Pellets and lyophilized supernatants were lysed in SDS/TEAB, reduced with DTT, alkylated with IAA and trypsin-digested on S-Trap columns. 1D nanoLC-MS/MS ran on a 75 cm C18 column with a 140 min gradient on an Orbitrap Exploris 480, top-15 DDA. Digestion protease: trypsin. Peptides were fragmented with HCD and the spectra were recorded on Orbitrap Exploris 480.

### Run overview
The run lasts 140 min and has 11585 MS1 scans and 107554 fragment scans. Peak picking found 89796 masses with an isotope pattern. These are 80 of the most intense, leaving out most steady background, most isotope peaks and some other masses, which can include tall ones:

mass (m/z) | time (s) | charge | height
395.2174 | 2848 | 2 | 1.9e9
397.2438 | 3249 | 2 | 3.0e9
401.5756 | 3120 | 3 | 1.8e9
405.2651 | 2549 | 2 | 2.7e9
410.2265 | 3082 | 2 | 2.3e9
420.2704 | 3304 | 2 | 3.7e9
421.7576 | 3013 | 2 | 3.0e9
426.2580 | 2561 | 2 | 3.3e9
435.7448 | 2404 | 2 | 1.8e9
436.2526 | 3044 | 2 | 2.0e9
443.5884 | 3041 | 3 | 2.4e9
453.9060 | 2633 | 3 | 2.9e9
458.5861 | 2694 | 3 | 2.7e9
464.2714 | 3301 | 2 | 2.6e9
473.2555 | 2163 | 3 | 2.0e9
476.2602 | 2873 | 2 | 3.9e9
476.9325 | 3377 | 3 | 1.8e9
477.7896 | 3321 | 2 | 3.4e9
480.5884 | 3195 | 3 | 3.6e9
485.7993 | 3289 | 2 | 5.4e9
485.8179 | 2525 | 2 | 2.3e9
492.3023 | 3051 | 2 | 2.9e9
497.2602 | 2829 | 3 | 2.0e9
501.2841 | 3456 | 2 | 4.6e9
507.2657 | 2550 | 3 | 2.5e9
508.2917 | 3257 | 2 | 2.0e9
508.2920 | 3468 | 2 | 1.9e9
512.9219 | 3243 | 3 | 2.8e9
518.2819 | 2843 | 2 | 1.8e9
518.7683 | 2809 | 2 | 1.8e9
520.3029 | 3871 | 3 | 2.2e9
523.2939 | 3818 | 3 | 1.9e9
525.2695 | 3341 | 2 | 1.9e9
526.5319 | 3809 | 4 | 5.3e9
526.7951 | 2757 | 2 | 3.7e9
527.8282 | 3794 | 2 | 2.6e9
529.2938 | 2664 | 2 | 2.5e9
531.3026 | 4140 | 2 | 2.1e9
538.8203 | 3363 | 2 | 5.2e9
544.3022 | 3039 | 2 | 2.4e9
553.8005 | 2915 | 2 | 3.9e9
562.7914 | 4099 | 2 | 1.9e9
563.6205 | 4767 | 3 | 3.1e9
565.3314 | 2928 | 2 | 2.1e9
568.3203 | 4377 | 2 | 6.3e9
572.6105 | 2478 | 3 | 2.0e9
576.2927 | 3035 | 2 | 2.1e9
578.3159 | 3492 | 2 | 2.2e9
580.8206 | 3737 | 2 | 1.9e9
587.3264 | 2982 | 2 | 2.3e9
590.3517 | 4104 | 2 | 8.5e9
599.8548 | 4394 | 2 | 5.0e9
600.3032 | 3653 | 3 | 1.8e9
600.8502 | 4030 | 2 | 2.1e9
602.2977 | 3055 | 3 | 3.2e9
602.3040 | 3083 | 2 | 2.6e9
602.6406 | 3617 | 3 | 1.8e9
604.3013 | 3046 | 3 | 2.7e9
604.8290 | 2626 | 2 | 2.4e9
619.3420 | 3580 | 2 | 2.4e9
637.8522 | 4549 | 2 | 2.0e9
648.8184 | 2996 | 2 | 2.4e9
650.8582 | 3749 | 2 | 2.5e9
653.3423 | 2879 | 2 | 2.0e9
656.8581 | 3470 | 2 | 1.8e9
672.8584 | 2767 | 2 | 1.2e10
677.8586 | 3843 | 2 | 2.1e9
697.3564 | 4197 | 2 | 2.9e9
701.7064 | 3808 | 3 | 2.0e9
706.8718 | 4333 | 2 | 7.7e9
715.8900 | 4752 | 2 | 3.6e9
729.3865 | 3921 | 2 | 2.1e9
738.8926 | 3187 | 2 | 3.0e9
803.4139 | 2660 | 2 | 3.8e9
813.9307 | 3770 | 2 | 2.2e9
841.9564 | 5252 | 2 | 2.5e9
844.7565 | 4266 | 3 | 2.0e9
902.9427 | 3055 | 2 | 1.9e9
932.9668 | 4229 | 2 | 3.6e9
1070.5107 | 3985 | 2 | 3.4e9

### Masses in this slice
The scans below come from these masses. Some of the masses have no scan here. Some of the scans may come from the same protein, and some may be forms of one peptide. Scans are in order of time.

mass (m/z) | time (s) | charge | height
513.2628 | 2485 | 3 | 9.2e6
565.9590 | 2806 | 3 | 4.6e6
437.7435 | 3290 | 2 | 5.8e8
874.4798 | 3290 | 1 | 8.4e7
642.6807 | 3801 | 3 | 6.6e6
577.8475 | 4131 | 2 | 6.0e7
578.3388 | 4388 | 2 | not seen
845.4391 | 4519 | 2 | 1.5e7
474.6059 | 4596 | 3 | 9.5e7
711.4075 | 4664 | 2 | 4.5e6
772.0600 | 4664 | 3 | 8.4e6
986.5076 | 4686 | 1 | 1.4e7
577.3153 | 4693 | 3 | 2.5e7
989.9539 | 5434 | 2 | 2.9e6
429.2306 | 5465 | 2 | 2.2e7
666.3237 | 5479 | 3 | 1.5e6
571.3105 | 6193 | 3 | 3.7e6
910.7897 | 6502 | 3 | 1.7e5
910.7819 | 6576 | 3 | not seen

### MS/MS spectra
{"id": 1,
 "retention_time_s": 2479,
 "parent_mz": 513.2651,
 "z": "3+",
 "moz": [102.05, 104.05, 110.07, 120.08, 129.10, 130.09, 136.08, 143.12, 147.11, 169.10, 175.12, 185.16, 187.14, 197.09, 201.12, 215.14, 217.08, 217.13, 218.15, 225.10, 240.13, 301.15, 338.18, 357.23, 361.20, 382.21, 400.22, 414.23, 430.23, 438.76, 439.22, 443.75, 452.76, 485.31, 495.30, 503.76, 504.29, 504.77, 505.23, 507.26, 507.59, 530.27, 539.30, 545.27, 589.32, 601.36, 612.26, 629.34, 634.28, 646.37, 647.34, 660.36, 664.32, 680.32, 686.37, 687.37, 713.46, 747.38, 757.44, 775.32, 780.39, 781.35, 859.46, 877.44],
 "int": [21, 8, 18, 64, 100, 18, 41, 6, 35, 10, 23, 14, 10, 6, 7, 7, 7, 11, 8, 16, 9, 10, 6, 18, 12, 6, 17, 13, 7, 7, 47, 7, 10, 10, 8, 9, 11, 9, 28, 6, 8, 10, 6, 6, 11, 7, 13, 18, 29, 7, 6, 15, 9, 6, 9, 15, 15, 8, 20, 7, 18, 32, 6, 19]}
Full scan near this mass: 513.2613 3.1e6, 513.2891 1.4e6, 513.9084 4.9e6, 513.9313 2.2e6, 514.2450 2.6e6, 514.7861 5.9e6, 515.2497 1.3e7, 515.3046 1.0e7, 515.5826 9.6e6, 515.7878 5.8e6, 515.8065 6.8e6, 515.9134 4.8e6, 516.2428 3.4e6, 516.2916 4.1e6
First choice: MIREVKFESQDR 0.99
Fragment assignments: y1 at 175.12, y4 at 505.23, y5 at 634.28, y6 at 781.35, y10 2+ at 647.34, b3 2+ at 201.12, b4 at 530.27, b5 at 629.34, b6 at 757.44, b7 2+ at 452.76, b7-H2O 2+ at 443.75, a2 at 217.13, prec-H2O 3+ at 507.26, prec-NH3 3+ at 507.59, internal EVKF at 504.29, E immonium at 102.05, M immonium at 104.05, F immonium at 120.08

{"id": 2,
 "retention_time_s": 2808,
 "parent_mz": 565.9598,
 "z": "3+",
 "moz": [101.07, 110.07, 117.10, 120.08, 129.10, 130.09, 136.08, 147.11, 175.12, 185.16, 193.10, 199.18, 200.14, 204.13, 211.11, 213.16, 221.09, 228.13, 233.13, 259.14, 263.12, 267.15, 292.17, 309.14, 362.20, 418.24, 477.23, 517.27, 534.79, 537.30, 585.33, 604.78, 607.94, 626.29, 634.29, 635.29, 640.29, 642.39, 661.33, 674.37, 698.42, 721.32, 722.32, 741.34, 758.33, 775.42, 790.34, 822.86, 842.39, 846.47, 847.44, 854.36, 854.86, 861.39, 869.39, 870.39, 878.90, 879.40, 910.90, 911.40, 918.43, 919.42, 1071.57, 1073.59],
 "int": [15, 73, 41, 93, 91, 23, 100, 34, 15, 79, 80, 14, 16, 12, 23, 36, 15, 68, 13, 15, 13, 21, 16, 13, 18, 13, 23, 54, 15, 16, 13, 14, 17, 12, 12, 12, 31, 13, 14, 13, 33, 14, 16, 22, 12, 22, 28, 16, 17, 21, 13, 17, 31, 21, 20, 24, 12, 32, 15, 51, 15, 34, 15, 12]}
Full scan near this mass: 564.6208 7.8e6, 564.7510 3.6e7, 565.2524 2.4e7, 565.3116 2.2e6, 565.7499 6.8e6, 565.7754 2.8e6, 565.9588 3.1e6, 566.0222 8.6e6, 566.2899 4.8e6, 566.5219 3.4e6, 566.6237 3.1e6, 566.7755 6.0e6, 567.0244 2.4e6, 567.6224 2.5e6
First choice: TRVDLLHAEEAQADK 0.90
Fragment assignments: y1 at 147.11, y6 at 661.33, y8 at 861.39, b5 at 585.33, b6 at 698.42, b7 2+ at 418.24, y1-H2O at 129.10, y1-NH3 at 130.09, Q immonium at 101.07, H immonium at 110.07

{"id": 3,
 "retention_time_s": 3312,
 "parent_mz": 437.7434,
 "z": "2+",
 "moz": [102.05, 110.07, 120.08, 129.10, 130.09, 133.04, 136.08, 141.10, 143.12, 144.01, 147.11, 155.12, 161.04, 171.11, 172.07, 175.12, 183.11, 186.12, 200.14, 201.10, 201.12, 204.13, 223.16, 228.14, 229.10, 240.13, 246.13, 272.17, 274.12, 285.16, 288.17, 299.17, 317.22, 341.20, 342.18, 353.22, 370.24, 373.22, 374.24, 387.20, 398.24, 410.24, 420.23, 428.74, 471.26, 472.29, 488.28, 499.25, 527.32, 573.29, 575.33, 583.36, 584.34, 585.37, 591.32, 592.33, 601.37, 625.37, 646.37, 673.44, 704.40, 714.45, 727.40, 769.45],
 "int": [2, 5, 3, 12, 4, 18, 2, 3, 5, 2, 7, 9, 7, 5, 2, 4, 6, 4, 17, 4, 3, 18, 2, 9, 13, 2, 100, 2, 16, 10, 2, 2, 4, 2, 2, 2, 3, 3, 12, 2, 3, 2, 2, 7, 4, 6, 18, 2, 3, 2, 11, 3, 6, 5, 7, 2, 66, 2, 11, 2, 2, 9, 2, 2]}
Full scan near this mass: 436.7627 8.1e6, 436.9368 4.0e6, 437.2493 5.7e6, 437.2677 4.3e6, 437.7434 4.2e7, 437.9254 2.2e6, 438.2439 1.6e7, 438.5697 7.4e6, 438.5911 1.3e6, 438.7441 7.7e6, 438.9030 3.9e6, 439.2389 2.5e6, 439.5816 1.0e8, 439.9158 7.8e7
First choice: C[+57.0215]ILNGLGK 0.99
Fragment assignments: y1 at 147.11, y2 at 204.13, y3 at 317.22, y4 at 374.24, y5 at 488.28, y6 at 601.37, y7 at 714.45, b2 at 274.12, b3 at 387.20, y1-H2O at 129.10, y1-NH3 at 130.09, y2-H2O at 186.12, y5-NH3 at 471.26, y6-NH3 at 584.34, a1 at 133.04, a2 at 246.13, prec-H2O 2+ at 428.74, internal GL-CO at 143.12, internal GL at 171.11, internal NG at 172.07, internal LN-CO at 200.14, internal LN at 228.14, internal LNG at 285.16, internal ILNG at 398.24

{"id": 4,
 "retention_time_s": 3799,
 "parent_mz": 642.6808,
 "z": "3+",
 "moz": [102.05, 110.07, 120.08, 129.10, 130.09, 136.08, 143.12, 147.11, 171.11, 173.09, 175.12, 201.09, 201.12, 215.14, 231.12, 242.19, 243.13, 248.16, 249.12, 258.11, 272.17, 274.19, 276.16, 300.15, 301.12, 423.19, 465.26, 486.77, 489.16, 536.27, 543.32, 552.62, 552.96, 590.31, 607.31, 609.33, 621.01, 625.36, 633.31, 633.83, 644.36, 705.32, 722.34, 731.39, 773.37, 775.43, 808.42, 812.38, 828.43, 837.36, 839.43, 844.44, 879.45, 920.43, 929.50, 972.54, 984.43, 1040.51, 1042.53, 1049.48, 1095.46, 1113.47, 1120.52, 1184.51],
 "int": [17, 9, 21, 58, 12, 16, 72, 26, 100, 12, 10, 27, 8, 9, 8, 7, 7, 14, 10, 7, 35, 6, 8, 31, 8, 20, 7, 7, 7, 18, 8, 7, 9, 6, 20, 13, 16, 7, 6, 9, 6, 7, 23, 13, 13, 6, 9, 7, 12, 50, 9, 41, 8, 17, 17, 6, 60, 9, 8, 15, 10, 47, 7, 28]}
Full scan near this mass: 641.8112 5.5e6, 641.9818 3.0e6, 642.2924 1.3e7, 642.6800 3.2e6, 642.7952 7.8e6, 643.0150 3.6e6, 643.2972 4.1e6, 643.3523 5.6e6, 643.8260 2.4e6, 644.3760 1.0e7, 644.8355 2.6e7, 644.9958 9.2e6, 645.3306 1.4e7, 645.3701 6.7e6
First choice: VGIGHGNLAAM[+15.9949]LLREETK isolated at M+1 0.85
Fragment assignments: y1 at 147.11, y2 at 248.16, y6 at 775.43, y13 2+ at 731.39, y15 2+ at 828.43, y15 3+ at 552.62, y16 3+ at 590.31, y17 3+ at 609.33, b16 2+ at 839.43, y1-NH3 at 130.09, a2 at 129.10, a3 at 242.19, prec-CH4SO 3+ at 621.01, E immonium at 102.05, H immonium at 110.07, y15 3+ isotope at 552.96

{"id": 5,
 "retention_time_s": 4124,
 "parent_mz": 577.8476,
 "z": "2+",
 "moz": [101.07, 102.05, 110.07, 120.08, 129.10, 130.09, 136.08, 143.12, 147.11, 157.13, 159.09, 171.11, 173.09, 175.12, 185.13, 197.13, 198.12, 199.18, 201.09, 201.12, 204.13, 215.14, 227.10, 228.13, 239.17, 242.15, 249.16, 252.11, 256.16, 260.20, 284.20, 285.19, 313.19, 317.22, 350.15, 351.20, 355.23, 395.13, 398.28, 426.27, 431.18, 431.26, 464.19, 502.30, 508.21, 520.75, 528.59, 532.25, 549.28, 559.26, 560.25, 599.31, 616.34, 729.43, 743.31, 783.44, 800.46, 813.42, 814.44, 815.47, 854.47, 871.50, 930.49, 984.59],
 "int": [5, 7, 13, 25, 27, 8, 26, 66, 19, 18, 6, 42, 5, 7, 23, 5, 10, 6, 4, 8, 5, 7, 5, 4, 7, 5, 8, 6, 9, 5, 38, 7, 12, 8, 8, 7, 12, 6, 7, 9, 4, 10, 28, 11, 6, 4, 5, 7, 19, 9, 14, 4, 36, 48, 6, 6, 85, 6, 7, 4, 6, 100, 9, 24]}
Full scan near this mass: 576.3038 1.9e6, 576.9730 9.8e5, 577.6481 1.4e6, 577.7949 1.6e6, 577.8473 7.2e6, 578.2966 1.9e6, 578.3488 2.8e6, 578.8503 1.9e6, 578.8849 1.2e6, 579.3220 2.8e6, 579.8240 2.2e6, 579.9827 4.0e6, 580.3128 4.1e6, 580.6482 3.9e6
First choice: GIIAALNANGIK 0.99
Fragment assignments: y1 at 147.11, y2 at 260.20, y3 at 317.22, y4 at 431.26, y5 at 502.30, y6 at 616.34, y7 at 729.43, y8 at 800.46, y9 at 871.50, y10 at 984.59, b2 at 171.11, b3 at 284.20, b4 at 355.23, b5 at 426.27, y1-H2O at 129.10, y1-NH3 at 130.09, y6-NH3 at 599.31, y8-NH3 at 783.44, y9-NH3 at 854.47, a2 at 143.12, a5 at 398.28, internal IA-CO at 157.13, internal IA at 185.13, internal LN at 228.13, internal IAA at 256.16

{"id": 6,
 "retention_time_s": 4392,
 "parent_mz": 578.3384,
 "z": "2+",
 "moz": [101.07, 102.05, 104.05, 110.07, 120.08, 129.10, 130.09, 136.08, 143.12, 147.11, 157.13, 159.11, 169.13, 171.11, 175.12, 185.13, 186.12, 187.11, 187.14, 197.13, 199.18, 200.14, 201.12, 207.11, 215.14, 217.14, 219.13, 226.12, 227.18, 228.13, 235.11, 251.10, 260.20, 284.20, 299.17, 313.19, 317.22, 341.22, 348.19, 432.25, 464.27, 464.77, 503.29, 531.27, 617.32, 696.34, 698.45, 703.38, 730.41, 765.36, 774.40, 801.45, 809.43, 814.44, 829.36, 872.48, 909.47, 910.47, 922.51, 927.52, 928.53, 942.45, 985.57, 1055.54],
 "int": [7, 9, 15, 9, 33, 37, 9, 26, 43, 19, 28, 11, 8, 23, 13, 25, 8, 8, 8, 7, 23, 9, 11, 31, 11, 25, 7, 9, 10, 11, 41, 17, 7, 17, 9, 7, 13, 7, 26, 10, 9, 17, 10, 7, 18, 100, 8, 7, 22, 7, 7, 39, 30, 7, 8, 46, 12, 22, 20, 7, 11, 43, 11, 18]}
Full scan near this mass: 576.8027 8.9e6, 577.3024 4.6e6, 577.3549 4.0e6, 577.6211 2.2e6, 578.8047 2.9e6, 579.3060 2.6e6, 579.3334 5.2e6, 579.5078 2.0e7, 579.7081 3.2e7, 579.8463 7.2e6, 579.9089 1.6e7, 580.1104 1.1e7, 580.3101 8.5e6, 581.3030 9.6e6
Relative to scan 5, this peptide measures about 0.98 Da heavier. Shared peaks include scan 5's b2, b3, y1, y2 and y3. Moved by the same mass: scan 5's y4 to 432.25, y5 to 503.29, y6 to 617.32, y7 to 730.41, y8 to 801.45.
First choice: GIIAALNAN[+0.9840]GIK 0.99
Fragment assignments: y1 at 147.11, y2 at 260.20, y3 at 317.22, y4 at 432.25, y5 at 503.29, y6 at 617.32, y7 at 730.41, y8 at 801.45, y9 at 872.48, y10 at 985.57, b2 at 171.11, b3 at 284.20, y1-H2O at 129.10, y1-NH3 at 130.09, a2 at 143.12, internal ALN at 299.17

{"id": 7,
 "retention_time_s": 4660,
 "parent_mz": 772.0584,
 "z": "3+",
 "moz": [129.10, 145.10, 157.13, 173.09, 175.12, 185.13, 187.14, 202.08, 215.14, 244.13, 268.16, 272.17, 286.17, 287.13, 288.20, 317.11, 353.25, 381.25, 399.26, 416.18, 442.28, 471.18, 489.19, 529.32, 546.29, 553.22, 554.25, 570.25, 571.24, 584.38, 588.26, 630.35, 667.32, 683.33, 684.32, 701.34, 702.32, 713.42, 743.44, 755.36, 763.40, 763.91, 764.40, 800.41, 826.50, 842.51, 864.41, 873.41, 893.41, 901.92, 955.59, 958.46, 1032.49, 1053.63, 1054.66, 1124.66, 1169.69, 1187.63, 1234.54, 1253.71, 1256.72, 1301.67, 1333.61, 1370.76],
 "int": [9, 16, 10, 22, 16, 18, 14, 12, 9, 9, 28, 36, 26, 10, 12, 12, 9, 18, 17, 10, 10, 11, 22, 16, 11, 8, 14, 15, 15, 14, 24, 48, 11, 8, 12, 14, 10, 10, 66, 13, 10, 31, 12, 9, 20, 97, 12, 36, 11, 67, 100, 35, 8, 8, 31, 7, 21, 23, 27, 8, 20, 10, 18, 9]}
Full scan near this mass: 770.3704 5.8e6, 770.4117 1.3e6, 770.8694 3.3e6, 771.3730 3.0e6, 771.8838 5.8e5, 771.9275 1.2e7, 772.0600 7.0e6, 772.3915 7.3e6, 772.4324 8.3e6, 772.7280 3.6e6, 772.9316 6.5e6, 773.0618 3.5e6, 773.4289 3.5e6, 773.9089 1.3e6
First choice: IATILGPSDIVSDNNHIYSER 0.99
Fragment assignments: y1 at 175.12, y4 at 554.25, y8 at 1032.49, y10 at 1234.54, y11 at 1333.61, y15 2+ at 873.41, y16 2+ at 901.92, y17 2+ at 958.46, b2 at 185.13, b3 at 286.17, b4 at 399.26, y2-NH3 at 287.13, y15-H2O 2+ at 864.41, y16-NH3 2+ at 893.41, b3-H2O at 268.16, b4-H2O at 381.25, a2 at 157.13, internal SDN at 317.11, internal VSDN at 416.18
Likely co-fragmented peptide: TANSDVIVITSGIPR, 2+, precursor 771.93. Ions: b2 at 173.09, y2 at 272.17, b5 at 489.19, b6 at 588.26, y6 at 630.35, b7 at 701.34, y7 at 743.44, b8 at 800.41, y8 at 842.51, y9 at 955.59, y10 at 1054.66, y11 at 1169.69, y12 at 1256.72, y13 at 1370.76

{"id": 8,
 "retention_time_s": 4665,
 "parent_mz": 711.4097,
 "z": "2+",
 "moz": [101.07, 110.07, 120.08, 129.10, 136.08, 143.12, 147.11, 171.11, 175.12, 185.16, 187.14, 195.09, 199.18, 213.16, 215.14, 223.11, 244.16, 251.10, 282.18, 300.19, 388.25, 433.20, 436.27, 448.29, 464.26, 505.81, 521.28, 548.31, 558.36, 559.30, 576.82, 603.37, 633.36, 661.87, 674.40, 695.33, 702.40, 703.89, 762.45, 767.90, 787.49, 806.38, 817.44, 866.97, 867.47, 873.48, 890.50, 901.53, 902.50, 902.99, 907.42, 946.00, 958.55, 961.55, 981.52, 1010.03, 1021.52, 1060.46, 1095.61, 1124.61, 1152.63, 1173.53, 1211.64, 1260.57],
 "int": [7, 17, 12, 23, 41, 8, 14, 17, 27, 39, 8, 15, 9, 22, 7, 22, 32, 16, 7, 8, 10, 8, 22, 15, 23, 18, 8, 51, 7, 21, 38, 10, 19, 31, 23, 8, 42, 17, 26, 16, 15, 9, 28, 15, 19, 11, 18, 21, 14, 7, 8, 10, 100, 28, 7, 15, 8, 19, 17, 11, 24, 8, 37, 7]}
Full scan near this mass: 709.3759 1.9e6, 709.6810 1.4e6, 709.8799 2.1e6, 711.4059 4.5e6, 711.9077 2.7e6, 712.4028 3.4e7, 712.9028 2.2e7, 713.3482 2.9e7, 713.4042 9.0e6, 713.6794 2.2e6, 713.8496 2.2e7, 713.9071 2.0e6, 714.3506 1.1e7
First choice: VGIGHGNLAAMLLR 0.90
Fragment assignments: y1 at 175.12, y5 at 603.37, y6 at 674.40, y7 at 787.49, y8 at 901.53, y9 at 958.55, y10 at 1095.61, y10 2+ at 548.31, y11 at 1152.63, y11 2+ at 576.82, y12 2+ at 633.36, y13 2+ at 661.87, b5 at 464.26, b6 at 521.28, b11 at 1021.52, b12-NH3 2+ at 559.30, a2 at 129.10, a5 at 436.27, prec-H2O 2+ at 702.40, internal GI-CO at 143.12, internal GI at 171.11, internal GH at 195.09, H immonium at 110.07
Likely co-fragmented peptide: LVSYAQGFAVLQK, 2+, precursor 712.40. Ions: y1 at 147.11, b2 at 213.16, b3 at 300.19, y3 at 388.25, y5 at 558.36, y7 at 762.45, y8 at 890.50, y9 at 961.55, y10 at 1124.61, y11 at 1211.64

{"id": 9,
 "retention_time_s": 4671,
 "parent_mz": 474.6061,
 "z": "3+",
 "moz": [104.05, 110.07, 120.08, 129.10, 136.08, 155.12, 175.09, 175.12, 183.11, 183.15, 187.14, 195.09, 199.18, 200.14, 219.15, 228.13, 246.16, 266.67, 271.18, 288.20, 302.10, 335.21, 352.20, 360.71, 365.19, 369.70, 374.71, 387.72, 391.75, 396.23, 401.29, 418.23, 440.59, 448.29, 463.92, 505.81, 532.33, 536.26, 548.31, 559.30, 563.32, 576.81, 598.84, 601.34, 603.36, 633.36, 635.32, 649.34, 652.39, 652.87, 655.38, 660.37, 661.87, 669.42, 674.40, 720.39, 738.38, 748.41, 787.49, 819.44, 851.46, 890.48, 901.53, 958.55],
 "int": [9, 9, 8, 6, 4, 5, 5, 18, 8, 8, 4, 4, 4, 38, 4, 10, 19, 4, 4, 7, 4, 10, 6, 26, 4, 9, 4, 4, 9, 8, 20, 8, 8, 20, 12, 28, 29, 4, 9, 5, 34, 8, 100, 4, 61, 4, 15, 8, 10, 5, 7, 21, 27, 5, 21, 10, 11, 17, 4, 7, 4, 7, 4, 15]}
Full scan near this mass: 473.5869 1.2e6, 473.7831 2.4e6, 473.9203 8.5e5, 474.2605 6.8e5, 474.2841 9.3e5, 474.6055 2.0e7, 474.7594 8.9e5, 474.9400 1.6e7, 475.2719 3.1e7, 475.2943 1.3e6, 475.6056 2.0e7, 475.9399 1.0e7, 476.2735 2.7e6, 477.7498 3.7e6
Same neutral mass as scan 8, at another charge and at about the same time. Shared peaks include that scan's y6, y7, y8, y9, y10 2+, y11 2+, y12 2+ and y13 2+.
First choice: VGIGHGNLAAMLLR 0.99
Fragment assignments: y1 at 175.12, y2 at 288.20, y3 at 401.29, y4 at 532.33, y4 2+ at 266.67, y5 at 603.36, y6 at 674.40, y7 at 787.49, y8 at 901.53, y9 at 958.55, y10 2+ at 548.31, y11 2+ at 576.81, y12 2+ at 633.36, y13 2+ at 661.87, b7 at 635.32, b8 at 748.41, b8 2+ at 374.71, b9 at 819.44, b10 at 890.48, y2-NH3 at 271.18, a2 at 129.10, internal GIG at 228.13, internal GIGH at 365.19, M immonium at 104.05, H immonium at 110.07

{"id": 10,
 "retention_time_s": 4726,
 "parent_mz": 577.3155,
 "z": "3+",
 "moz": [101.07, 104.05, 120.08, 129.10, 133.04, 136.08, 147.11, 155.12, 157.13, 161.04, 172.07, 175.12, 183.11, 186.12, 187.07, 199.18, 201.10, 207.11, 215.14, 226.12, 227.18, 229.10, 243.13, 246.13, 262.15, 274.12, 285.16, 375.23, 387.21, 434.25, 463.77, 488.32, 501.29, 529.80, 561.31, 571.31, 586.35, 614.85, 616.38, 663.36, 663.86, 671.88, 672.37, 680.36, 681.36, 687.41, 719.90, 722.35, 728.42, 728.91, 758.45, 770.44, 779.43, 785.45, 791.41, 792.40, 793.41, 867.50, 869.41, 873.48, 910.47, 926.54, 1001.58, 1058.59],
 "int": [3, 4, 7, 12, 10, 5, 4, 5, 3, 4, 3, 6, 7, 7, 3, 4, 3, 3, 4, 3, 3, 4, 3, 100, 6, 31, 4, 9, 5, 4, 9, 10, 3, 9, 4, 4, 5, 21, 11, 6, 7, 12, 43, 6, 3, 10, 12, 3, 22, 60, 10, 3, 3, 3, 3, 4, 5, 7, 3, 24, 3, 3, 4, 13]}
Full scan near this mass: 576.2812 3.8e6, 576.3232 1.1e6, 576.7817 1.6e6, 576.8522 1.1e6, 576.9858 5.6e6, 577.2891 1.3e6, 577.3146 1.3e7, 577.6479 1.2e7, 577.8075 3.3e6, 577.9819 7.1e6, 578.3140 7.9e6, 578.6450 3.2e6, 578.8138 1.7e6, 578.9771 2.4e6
First choice: C[+57.0215]ILN[+0.9840]GLGKDAAQIISR 0.98
Fragment assignments: y1 at 175.12, y2 at 262.15, y3 at 375.23, y4 at 488.32, y5 at 616.38, y6 at 687.41, y7 at 758.45, y8 at 873.48, y9 at 1001.58, y9 2+ at 501.29, y10 at 1058.59, y10 2+ at 529.80, y12 2+ at 614.85, y13 2+ at 672.37, y14 2+ at 728.91, y15 2+ at 785.45, b2 at 274.12, b3 at 387.21, y13-H2O 2+ at 663.36, y13-NH3 2+ at 663.86, y14-H2O 2+ at 719.90, a1 at 133.04, a2 at 246.13, prec-H2O 3+ at 571.31, internal GK at 186.12, internal DA at 187.07, internal IL-CO at 199.18, internal IL at 227.18, Q immonium at 101.07

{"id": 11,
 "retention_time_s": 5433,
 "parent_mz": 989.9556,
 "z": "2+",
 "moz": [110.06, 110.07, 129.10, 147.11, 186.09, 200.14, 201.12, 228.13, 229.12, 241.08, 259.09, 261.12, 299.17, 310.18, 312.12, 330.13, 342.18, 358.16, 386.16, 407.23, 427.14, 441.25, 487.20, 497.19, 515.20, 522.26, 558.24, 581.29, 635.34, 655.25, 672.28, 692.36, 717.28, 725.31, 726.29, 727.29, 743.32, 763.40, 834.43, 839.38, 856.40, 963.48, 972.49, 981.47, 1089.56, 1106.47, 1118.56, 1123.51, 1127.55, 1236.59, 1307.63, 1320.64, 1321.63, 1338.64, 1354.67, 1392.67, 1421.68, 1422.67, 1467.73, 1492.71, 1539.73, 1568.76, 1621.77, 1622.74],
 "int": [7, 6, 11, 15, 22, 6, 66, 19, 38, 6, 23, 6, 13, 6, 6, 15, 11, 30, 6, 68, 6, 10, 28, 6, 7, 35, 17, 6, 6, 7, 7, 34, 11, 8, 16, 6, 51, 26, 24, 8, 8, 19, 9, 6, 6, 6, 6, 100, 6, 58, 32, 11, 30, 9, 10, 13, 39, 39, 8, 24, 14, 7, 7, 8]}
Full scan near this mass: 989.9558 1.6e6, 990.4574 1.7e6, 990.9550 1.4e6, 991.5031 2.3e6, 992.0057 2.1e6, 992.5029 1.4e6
First choice: DIEEANAIC[+57.0215]EAAGLDPYK 0.99
Fragment assignments: y1 at 147.11, y2 at 310.18, y3 at 407.23, y4 at 522.26, y5 at 635.34, y6 at 692.36, y7 at 763.40, y8 at 834.43, y9 at 963.48, y10 at 1123.51, y11 at 1236.59, y12 at 1307.63, y13 at 1421.68, y14 at 1492.71, b2 at 229.12, b3 at 358.16, b4 at 487.20, b5 at 558.24, b6 at 672.28, b7 at 743.32, b8 at 856.40, y1-H2O at 129.10, y10-NH3 at 1106.47, b6-NH3 at 655.25, b7-H2O at 725.31, b7-NH3 at 726.29, b8-NH3 at 839.38, a2 at 201.12, internal AN at 186.09, internal EE-H2O at 241.08, internal EE at 259.09, internal PY at 261.12, internal NAI at 299.17, internal EEA-H2O at 312.12, internal EEA at 330.13, y13 isotope at 1422.67

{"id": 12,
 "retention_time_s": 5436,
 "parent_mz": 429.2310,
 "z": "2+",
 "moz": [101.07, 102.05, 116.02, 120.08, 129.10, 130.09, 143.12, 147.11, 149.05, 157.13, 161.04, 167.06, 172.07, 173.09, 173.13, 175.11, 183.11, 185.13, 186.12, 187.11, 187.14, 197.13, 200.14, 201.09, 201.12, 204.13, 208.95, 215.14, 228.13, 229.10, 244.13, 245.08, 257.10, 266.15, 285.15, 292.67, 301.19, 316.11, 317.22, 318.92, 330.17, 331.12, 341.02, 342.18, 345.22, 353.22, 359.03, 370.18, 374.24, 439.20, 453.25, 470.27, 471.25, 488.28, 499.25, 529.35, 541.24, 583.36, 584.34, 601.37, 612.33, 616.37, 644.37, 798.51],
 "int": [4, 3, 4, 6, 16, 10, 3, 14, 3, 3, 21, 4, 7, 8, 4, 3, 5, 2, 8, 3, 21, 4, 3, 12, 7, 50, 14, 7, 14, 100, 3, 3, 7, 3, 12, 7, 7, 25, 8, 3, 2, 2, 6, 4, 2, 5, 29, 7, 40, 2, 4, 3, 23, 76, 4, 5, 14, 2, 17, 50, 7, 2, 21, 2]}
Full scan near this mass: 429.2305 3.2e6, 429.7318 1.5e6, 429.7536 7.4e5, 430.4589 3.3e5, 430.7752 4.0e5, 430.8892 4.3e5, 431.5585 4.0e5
Against scan 3, the neutral mass is about 17.02 Da lighter. Shared peaks include that scan's y1, y2, y3, y4, y5 and y6. Shifted by that mass: scan 3's b2 to 257.10, b3 to 370.18.
First choice: C[+39.9949]ILNGLGK 0.75
Fragment assignments: y1 at 147.11, y2 at 204.13, y3 at 317.22, y4 at 374.24, y5 at 488.28, y6 at 601.37, y6 2+ at 301.19, b2 at 257.10, b3 at 370.18, b5 at 541.24, y1-H2O at 129.10, y1-NH3 at 130.09, y2-H2O at 186.12, y5-NH3 at 471.25, y6-NH3 at 584.34, y6-NH3 2+ at 292.67, a1 at 116.02, a2 at 229.10, internal NG at 172.07, internal LN-CO at 200.14, internal LN at 228.13, internal LNG at 285.15, internal NGLG at 342.18

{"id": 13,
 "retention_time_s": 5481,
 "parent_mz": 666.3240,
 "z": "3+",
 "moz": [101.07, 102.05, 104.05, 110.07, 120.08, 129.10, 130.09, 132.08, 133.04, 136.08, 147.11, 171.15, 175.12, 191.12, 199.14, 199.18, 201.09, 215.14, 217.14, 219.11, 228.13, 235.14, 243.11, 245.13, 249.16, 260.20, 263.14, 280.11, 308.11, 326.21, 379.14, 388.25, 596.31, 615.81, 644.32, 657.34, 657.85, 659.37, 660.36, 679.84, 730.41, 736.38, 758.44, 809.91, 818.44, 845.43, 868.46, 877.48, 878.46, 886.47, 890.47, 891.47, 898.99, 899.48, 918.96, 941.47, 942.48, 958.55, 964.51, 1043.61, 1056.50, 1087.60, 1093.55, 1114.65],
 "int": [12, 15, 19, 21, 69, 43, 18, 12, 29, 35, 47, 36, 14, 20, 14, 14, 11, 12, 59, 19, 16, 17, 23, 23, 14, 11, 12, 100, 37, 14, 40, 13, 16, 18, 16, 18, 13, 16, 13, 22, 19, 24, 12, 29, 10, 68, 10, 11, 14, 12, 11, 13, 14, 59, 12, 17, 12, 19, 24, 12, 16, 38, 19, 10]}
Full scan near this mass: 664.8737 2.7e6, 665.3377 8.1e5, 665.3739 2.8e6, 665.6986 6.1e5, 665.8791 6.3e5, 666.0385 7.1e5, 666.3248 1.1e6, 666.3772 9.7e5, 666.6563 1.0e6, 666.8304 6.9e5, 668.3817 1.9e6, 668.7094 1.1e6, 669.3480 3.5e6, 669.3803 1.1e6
First choice: C[+57.0215]FAFLAGHESFAAAEGAIK 0.99
Fragment assignments: y1 at 147.11, y2 at 260.20, y4 at 388.25, y7 at 659.37, y8 at 730.41, y9 at 877.48, y10 at 964.51, y11 at 1093.55, y12 2+ at 615.81, y13 2+ at 644.32, y14 2+ at 679.84, y15 2+ at 736.38, y16 2+ at 809.91, y17 2+ at 845.43, y18 2+ at 918.96, b2 at 308.11, b3 at 379.14, y1-H2O at 129.10, y1-NH3 at 130.09, a1 at 133.04, a2 at 280.11, internal FA-CO at 191.12, internal AE at 201.09, internal FA at 219.11, E immonium at 102.05, H immonium at 110.07, F immonium at 120.08

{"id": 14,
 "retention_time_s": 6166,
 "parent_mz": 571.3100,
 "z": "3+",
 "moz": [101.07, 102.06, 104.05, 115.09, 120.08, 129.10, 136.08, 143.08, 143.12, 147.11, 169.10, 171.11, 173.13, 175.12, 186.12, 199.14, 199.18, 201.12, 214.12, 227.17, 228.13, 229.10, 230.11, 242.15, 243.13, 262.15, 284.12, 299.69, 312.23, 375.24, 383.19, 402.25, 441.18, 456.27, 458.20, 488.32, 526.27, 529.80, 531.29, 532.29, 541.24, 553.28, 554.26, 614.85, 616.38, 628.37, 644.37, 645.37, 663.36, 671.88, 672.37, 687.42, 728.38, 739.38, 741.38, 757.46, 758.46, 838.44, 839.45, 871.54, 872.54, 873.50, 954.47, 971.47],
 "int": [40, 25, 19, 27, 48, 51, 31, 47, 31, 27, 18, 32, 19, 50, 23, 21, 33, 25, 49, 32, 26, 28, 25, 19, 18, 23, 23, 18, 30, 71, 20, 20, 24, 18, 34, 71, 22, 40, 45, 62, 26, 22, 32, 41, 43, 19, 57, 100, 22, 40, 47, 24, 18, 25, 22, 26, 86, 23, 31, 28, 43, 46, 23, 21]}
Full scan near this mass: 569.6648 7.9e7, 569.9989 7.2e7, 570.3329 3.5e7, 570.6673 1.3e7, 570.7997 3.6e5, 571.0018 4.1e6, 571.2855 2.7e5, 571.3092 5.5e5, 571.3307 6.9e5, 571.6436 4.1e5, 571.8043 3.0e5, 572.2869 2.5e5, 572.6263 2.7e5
Against scan 10, this peptide measures about 18.02 Da lighter. The peaks in common include scan 10's y2, y3, y4, y5, y6, y7, y10 2+ and y12 2+.
First choice: C[+39.9949]ILNGLGKDAAQIISR 0.70
Fragment assignments: y1 at 175.12, y2 at 262.15, y3 at 375.24, y4 at 488.32, y5 at 616.38, y6 at 687.42, y7 at 758.46, y10 2+ at 529.80, y12 2+ at 614.85, y13 2+ at 671.88, b5 at 541.24, b8 at 839.45, b9 at 954.47, y5-H2O 2+ at 299.69, y13-NH3 2+ at 663.36, a2 at 229.10, internal GLG at 228.13, Q immonium at 101.07

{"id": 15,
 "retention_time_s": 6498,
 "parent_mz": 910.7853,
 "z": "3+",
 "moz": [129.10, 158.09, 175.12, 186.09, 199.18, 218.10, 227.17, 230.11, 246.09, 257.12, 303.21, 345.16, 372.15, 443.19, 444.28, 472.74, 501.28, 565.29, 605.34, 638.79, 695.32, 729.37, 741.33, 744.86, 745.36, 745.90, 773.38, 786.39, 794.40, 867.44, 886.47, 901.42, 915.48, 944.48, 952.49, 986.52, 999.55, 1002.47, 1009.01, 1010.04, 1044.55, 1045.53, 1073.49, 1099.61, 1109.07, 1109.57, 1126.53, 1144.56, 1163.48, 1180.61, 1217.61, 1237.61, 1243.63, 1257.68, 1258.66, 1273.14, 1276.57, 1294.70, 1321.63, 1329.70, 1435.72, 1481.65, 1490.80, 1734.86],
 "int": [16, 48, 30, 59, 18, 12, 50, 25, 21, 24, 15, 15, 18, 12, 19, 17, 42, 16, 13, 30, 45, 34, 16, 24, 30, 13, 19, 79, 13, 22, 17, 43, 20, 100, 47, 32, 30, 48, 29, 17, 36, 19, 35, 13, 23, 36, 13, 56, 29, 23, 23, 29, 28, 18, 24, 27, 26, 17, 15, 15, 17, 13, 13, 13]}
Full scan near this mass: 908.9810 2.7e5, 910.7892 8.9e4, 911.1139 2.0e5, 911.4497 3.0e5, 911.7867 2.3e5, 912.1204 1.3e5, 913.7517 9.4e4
First choice: NAADAAEAIGIGLQAFC[+57.0215]IPGSVADDRK 0.99
Fragment assignments: y2 at 303.21, y9 at 944.48, y9 2+ at 472.74, y16 2+ at 867.44, y18 2+ at 952.49, y20 2+ at 1044.55, y21 2+ at 1109.07, y24 2+ at 1237.61, y25 2+ at 1273.14, b2 at 186.09, b3 at 257.12, b4 at 372.15, b5 at 443.19, y1-H2O at 129.10, y7-NH3 at 773.38, a2 at 158.09, y21 2+ isotope at 1109.57
Likely co-fragmented peptide: NMVTGAAQM[+15.9949]DGAIIVVAATDGPMPQTR, 3+, precursor 911.12. Ions: y1 at 175.12, b2 at 246.09, b3 at 345.16, y4 at 501.28, y6 at 729.37, y7 at 786.39, y8 at 901.42, y9 at 1002.47, b12 at 1163.48

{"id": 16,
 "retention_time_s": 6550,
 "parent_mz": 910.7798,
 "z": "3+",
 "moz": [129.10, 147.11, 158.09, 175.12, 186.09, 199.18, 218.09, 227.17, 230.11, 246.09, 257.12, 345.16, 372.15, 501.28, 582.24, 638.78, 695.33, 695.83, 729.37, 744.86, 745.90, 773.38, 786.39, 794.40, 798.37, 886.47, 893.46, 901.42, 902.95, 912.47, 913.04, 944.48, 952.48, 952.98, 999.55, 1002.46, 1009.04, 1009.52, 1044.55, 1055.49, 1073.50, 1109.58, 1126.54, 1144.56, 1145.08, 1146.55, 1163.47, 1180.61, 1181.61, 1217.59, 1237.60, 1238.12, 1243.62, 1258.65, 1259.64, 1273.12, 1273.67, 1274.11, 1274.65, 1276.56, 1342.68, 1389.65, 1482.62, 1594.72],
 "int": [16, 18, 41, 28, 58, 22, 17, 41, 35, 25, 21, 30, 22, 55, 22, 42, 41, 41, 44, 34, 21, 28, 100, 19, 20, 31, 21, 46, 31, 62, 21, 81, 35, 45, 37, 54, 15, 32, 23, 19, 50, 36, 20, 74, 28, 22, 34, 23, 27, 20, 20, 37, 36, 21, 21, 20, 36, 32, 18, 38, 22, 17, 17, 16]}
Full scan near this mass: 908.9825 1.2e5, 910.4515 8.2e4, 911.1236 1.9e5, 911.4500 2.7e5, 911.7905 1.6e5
Same precursor as scan 15. Recurring here: that scan's b2, b3, b4, y9, y18 2+, y20 2+, y24 2+ and y25 2+.
First choice: NAADAAEAIGIGLQAFC[+57.0215]IPGSVADDRK 0.90; NMITGAAQMDGAILVVAATDGPMPQTR isolated at M+1 0.05
More than one peptide fits the precursor and some of the fragments.
Fragment assignments, assuming the first: y1 at 147.11, y9 at 944.48, y11 at 1217.59, y18 2+ at 952.48, y19 2+ at 1009.04, y20 2+ at 1044.55, y22 2+ at 1144.56, y24 2+ at 1237.60, y25 2+ at 1273.12, b2 at 186.09, b3 at 257.12, b4 at 372.15, y1-H2O at 129.10, y7-NH3 at 773.38, a2 at 158.09, y18 2+ isotope at 952.98
Likely co-fragmented peptide: NMVTGAAQM[+15.9949]DGAIIVVAATDGPMPQTR, 3+, precursor 911.12. Ions: y1 at 175.12, b2 at 246.09, b3 at 345.16, y4 at 501.28, y6 at 729.37, y7 at 786.39, y8 at 901.42, y9 at 1002.46, y10 at 1073.50, b12 at 1163.47, b13 at 1276.56, y13 at 1342.68

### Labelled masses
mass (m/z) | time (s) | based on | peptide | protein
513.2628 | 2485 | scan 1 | MIREVKFESQDR | GGGtGRT protein (A0A6N2T2P9)
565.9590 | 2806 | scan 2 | TRVDLLHAEEAQADK | lptD
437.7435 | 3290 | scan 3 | C[+57.0215]ILNGLGK | GGGtGRT protein (A0A6N2T2P9)
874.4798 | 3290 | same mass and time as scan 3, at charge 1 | C[+57.0215]ILNGLGK | GGGtGRT protein (A0A6N2T2P9)
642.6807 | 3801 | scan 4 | VGIGHGNLAAM[+15.9949]LLREETK isolated at M+1 | GGGtGRT protein (A0A6N2T2P9)
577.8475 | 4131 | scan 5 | GIIAALNANGIK | GGGtGRT protein (A0A6N2T2P9)
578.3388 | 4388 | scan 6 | GIIAALNAN[+0.9840]GIK | GGGtGRT protein (A0A6N2T2P9)
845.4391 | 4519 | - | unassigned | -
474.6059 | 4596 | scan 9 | VGIGHGNLAAMLLR | GGGtGRT protein (A0A6N2T2P9)
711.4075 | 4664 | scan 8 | VGIGHGNLAAMLLR | GGGtGRT protein (A0A6N2T2P9)
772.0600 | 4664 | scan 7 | IATILGPSDIVSDNNHIYSER | lptD
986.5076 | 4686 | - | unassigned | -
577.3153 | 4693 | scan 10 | C[+57.0215]ILN[+0.9840]GLGKDAAQIISR | GGGtGRT protein (A0A6N2T2P9)
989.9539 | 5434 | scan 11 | DIEEANAIC[+57.0215]EAAGLDPYK | GGGtGRT protein (A0A6N2T2P9)
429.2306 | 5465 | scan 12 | C[+39.9949]ILNGLGK (uncertain) | GGGtGRT protein (A0A6N2T2P9), if the peptide is right
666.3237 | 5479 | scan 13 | C[+57.0215]FAFLAGHESFAAAEGAIK | GGGtGRT protein (A0A6N2T2P9)
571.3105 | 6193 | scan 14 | C[+39.9949]ILNGLGKDAAQIISR (uncertain) | GGGtGRT protein (A0A6N2T2P9), if the peptide is right
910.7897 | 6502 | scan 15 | NAADAAEAIGIGLQAFC[+57.0215]IPGSVADDRK | GGGtGRT protein (A0A6N2T2P9)
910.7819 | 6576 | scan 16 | NAADAAEAIGIGLQAFC[+57.0215]IPGSVADDRK | GGGtGRT protein (A0A6N2T2P9)

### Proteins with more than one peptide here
- Scans 1, 3, 4, 5, 6, 8, 9, 10, 11, 13, 15 and 16: 9 peptides of GGGtGRT protein (BILFYP9_01378, A0A6N2T2P9, Bacteroides intestinalis). These scans cover residues 1-12, 16-45, 76-139 and 154-169 of its 336 residues. Scans 12 and 14 may belong here too.
- Scans 2 and 7: 2 peptides of LPS-assembly protein LptD (lptD, A0A6N2XF62, Bacteroides intestinalis). These scans cover residues 44-58 and 210-230 of its 553 residues.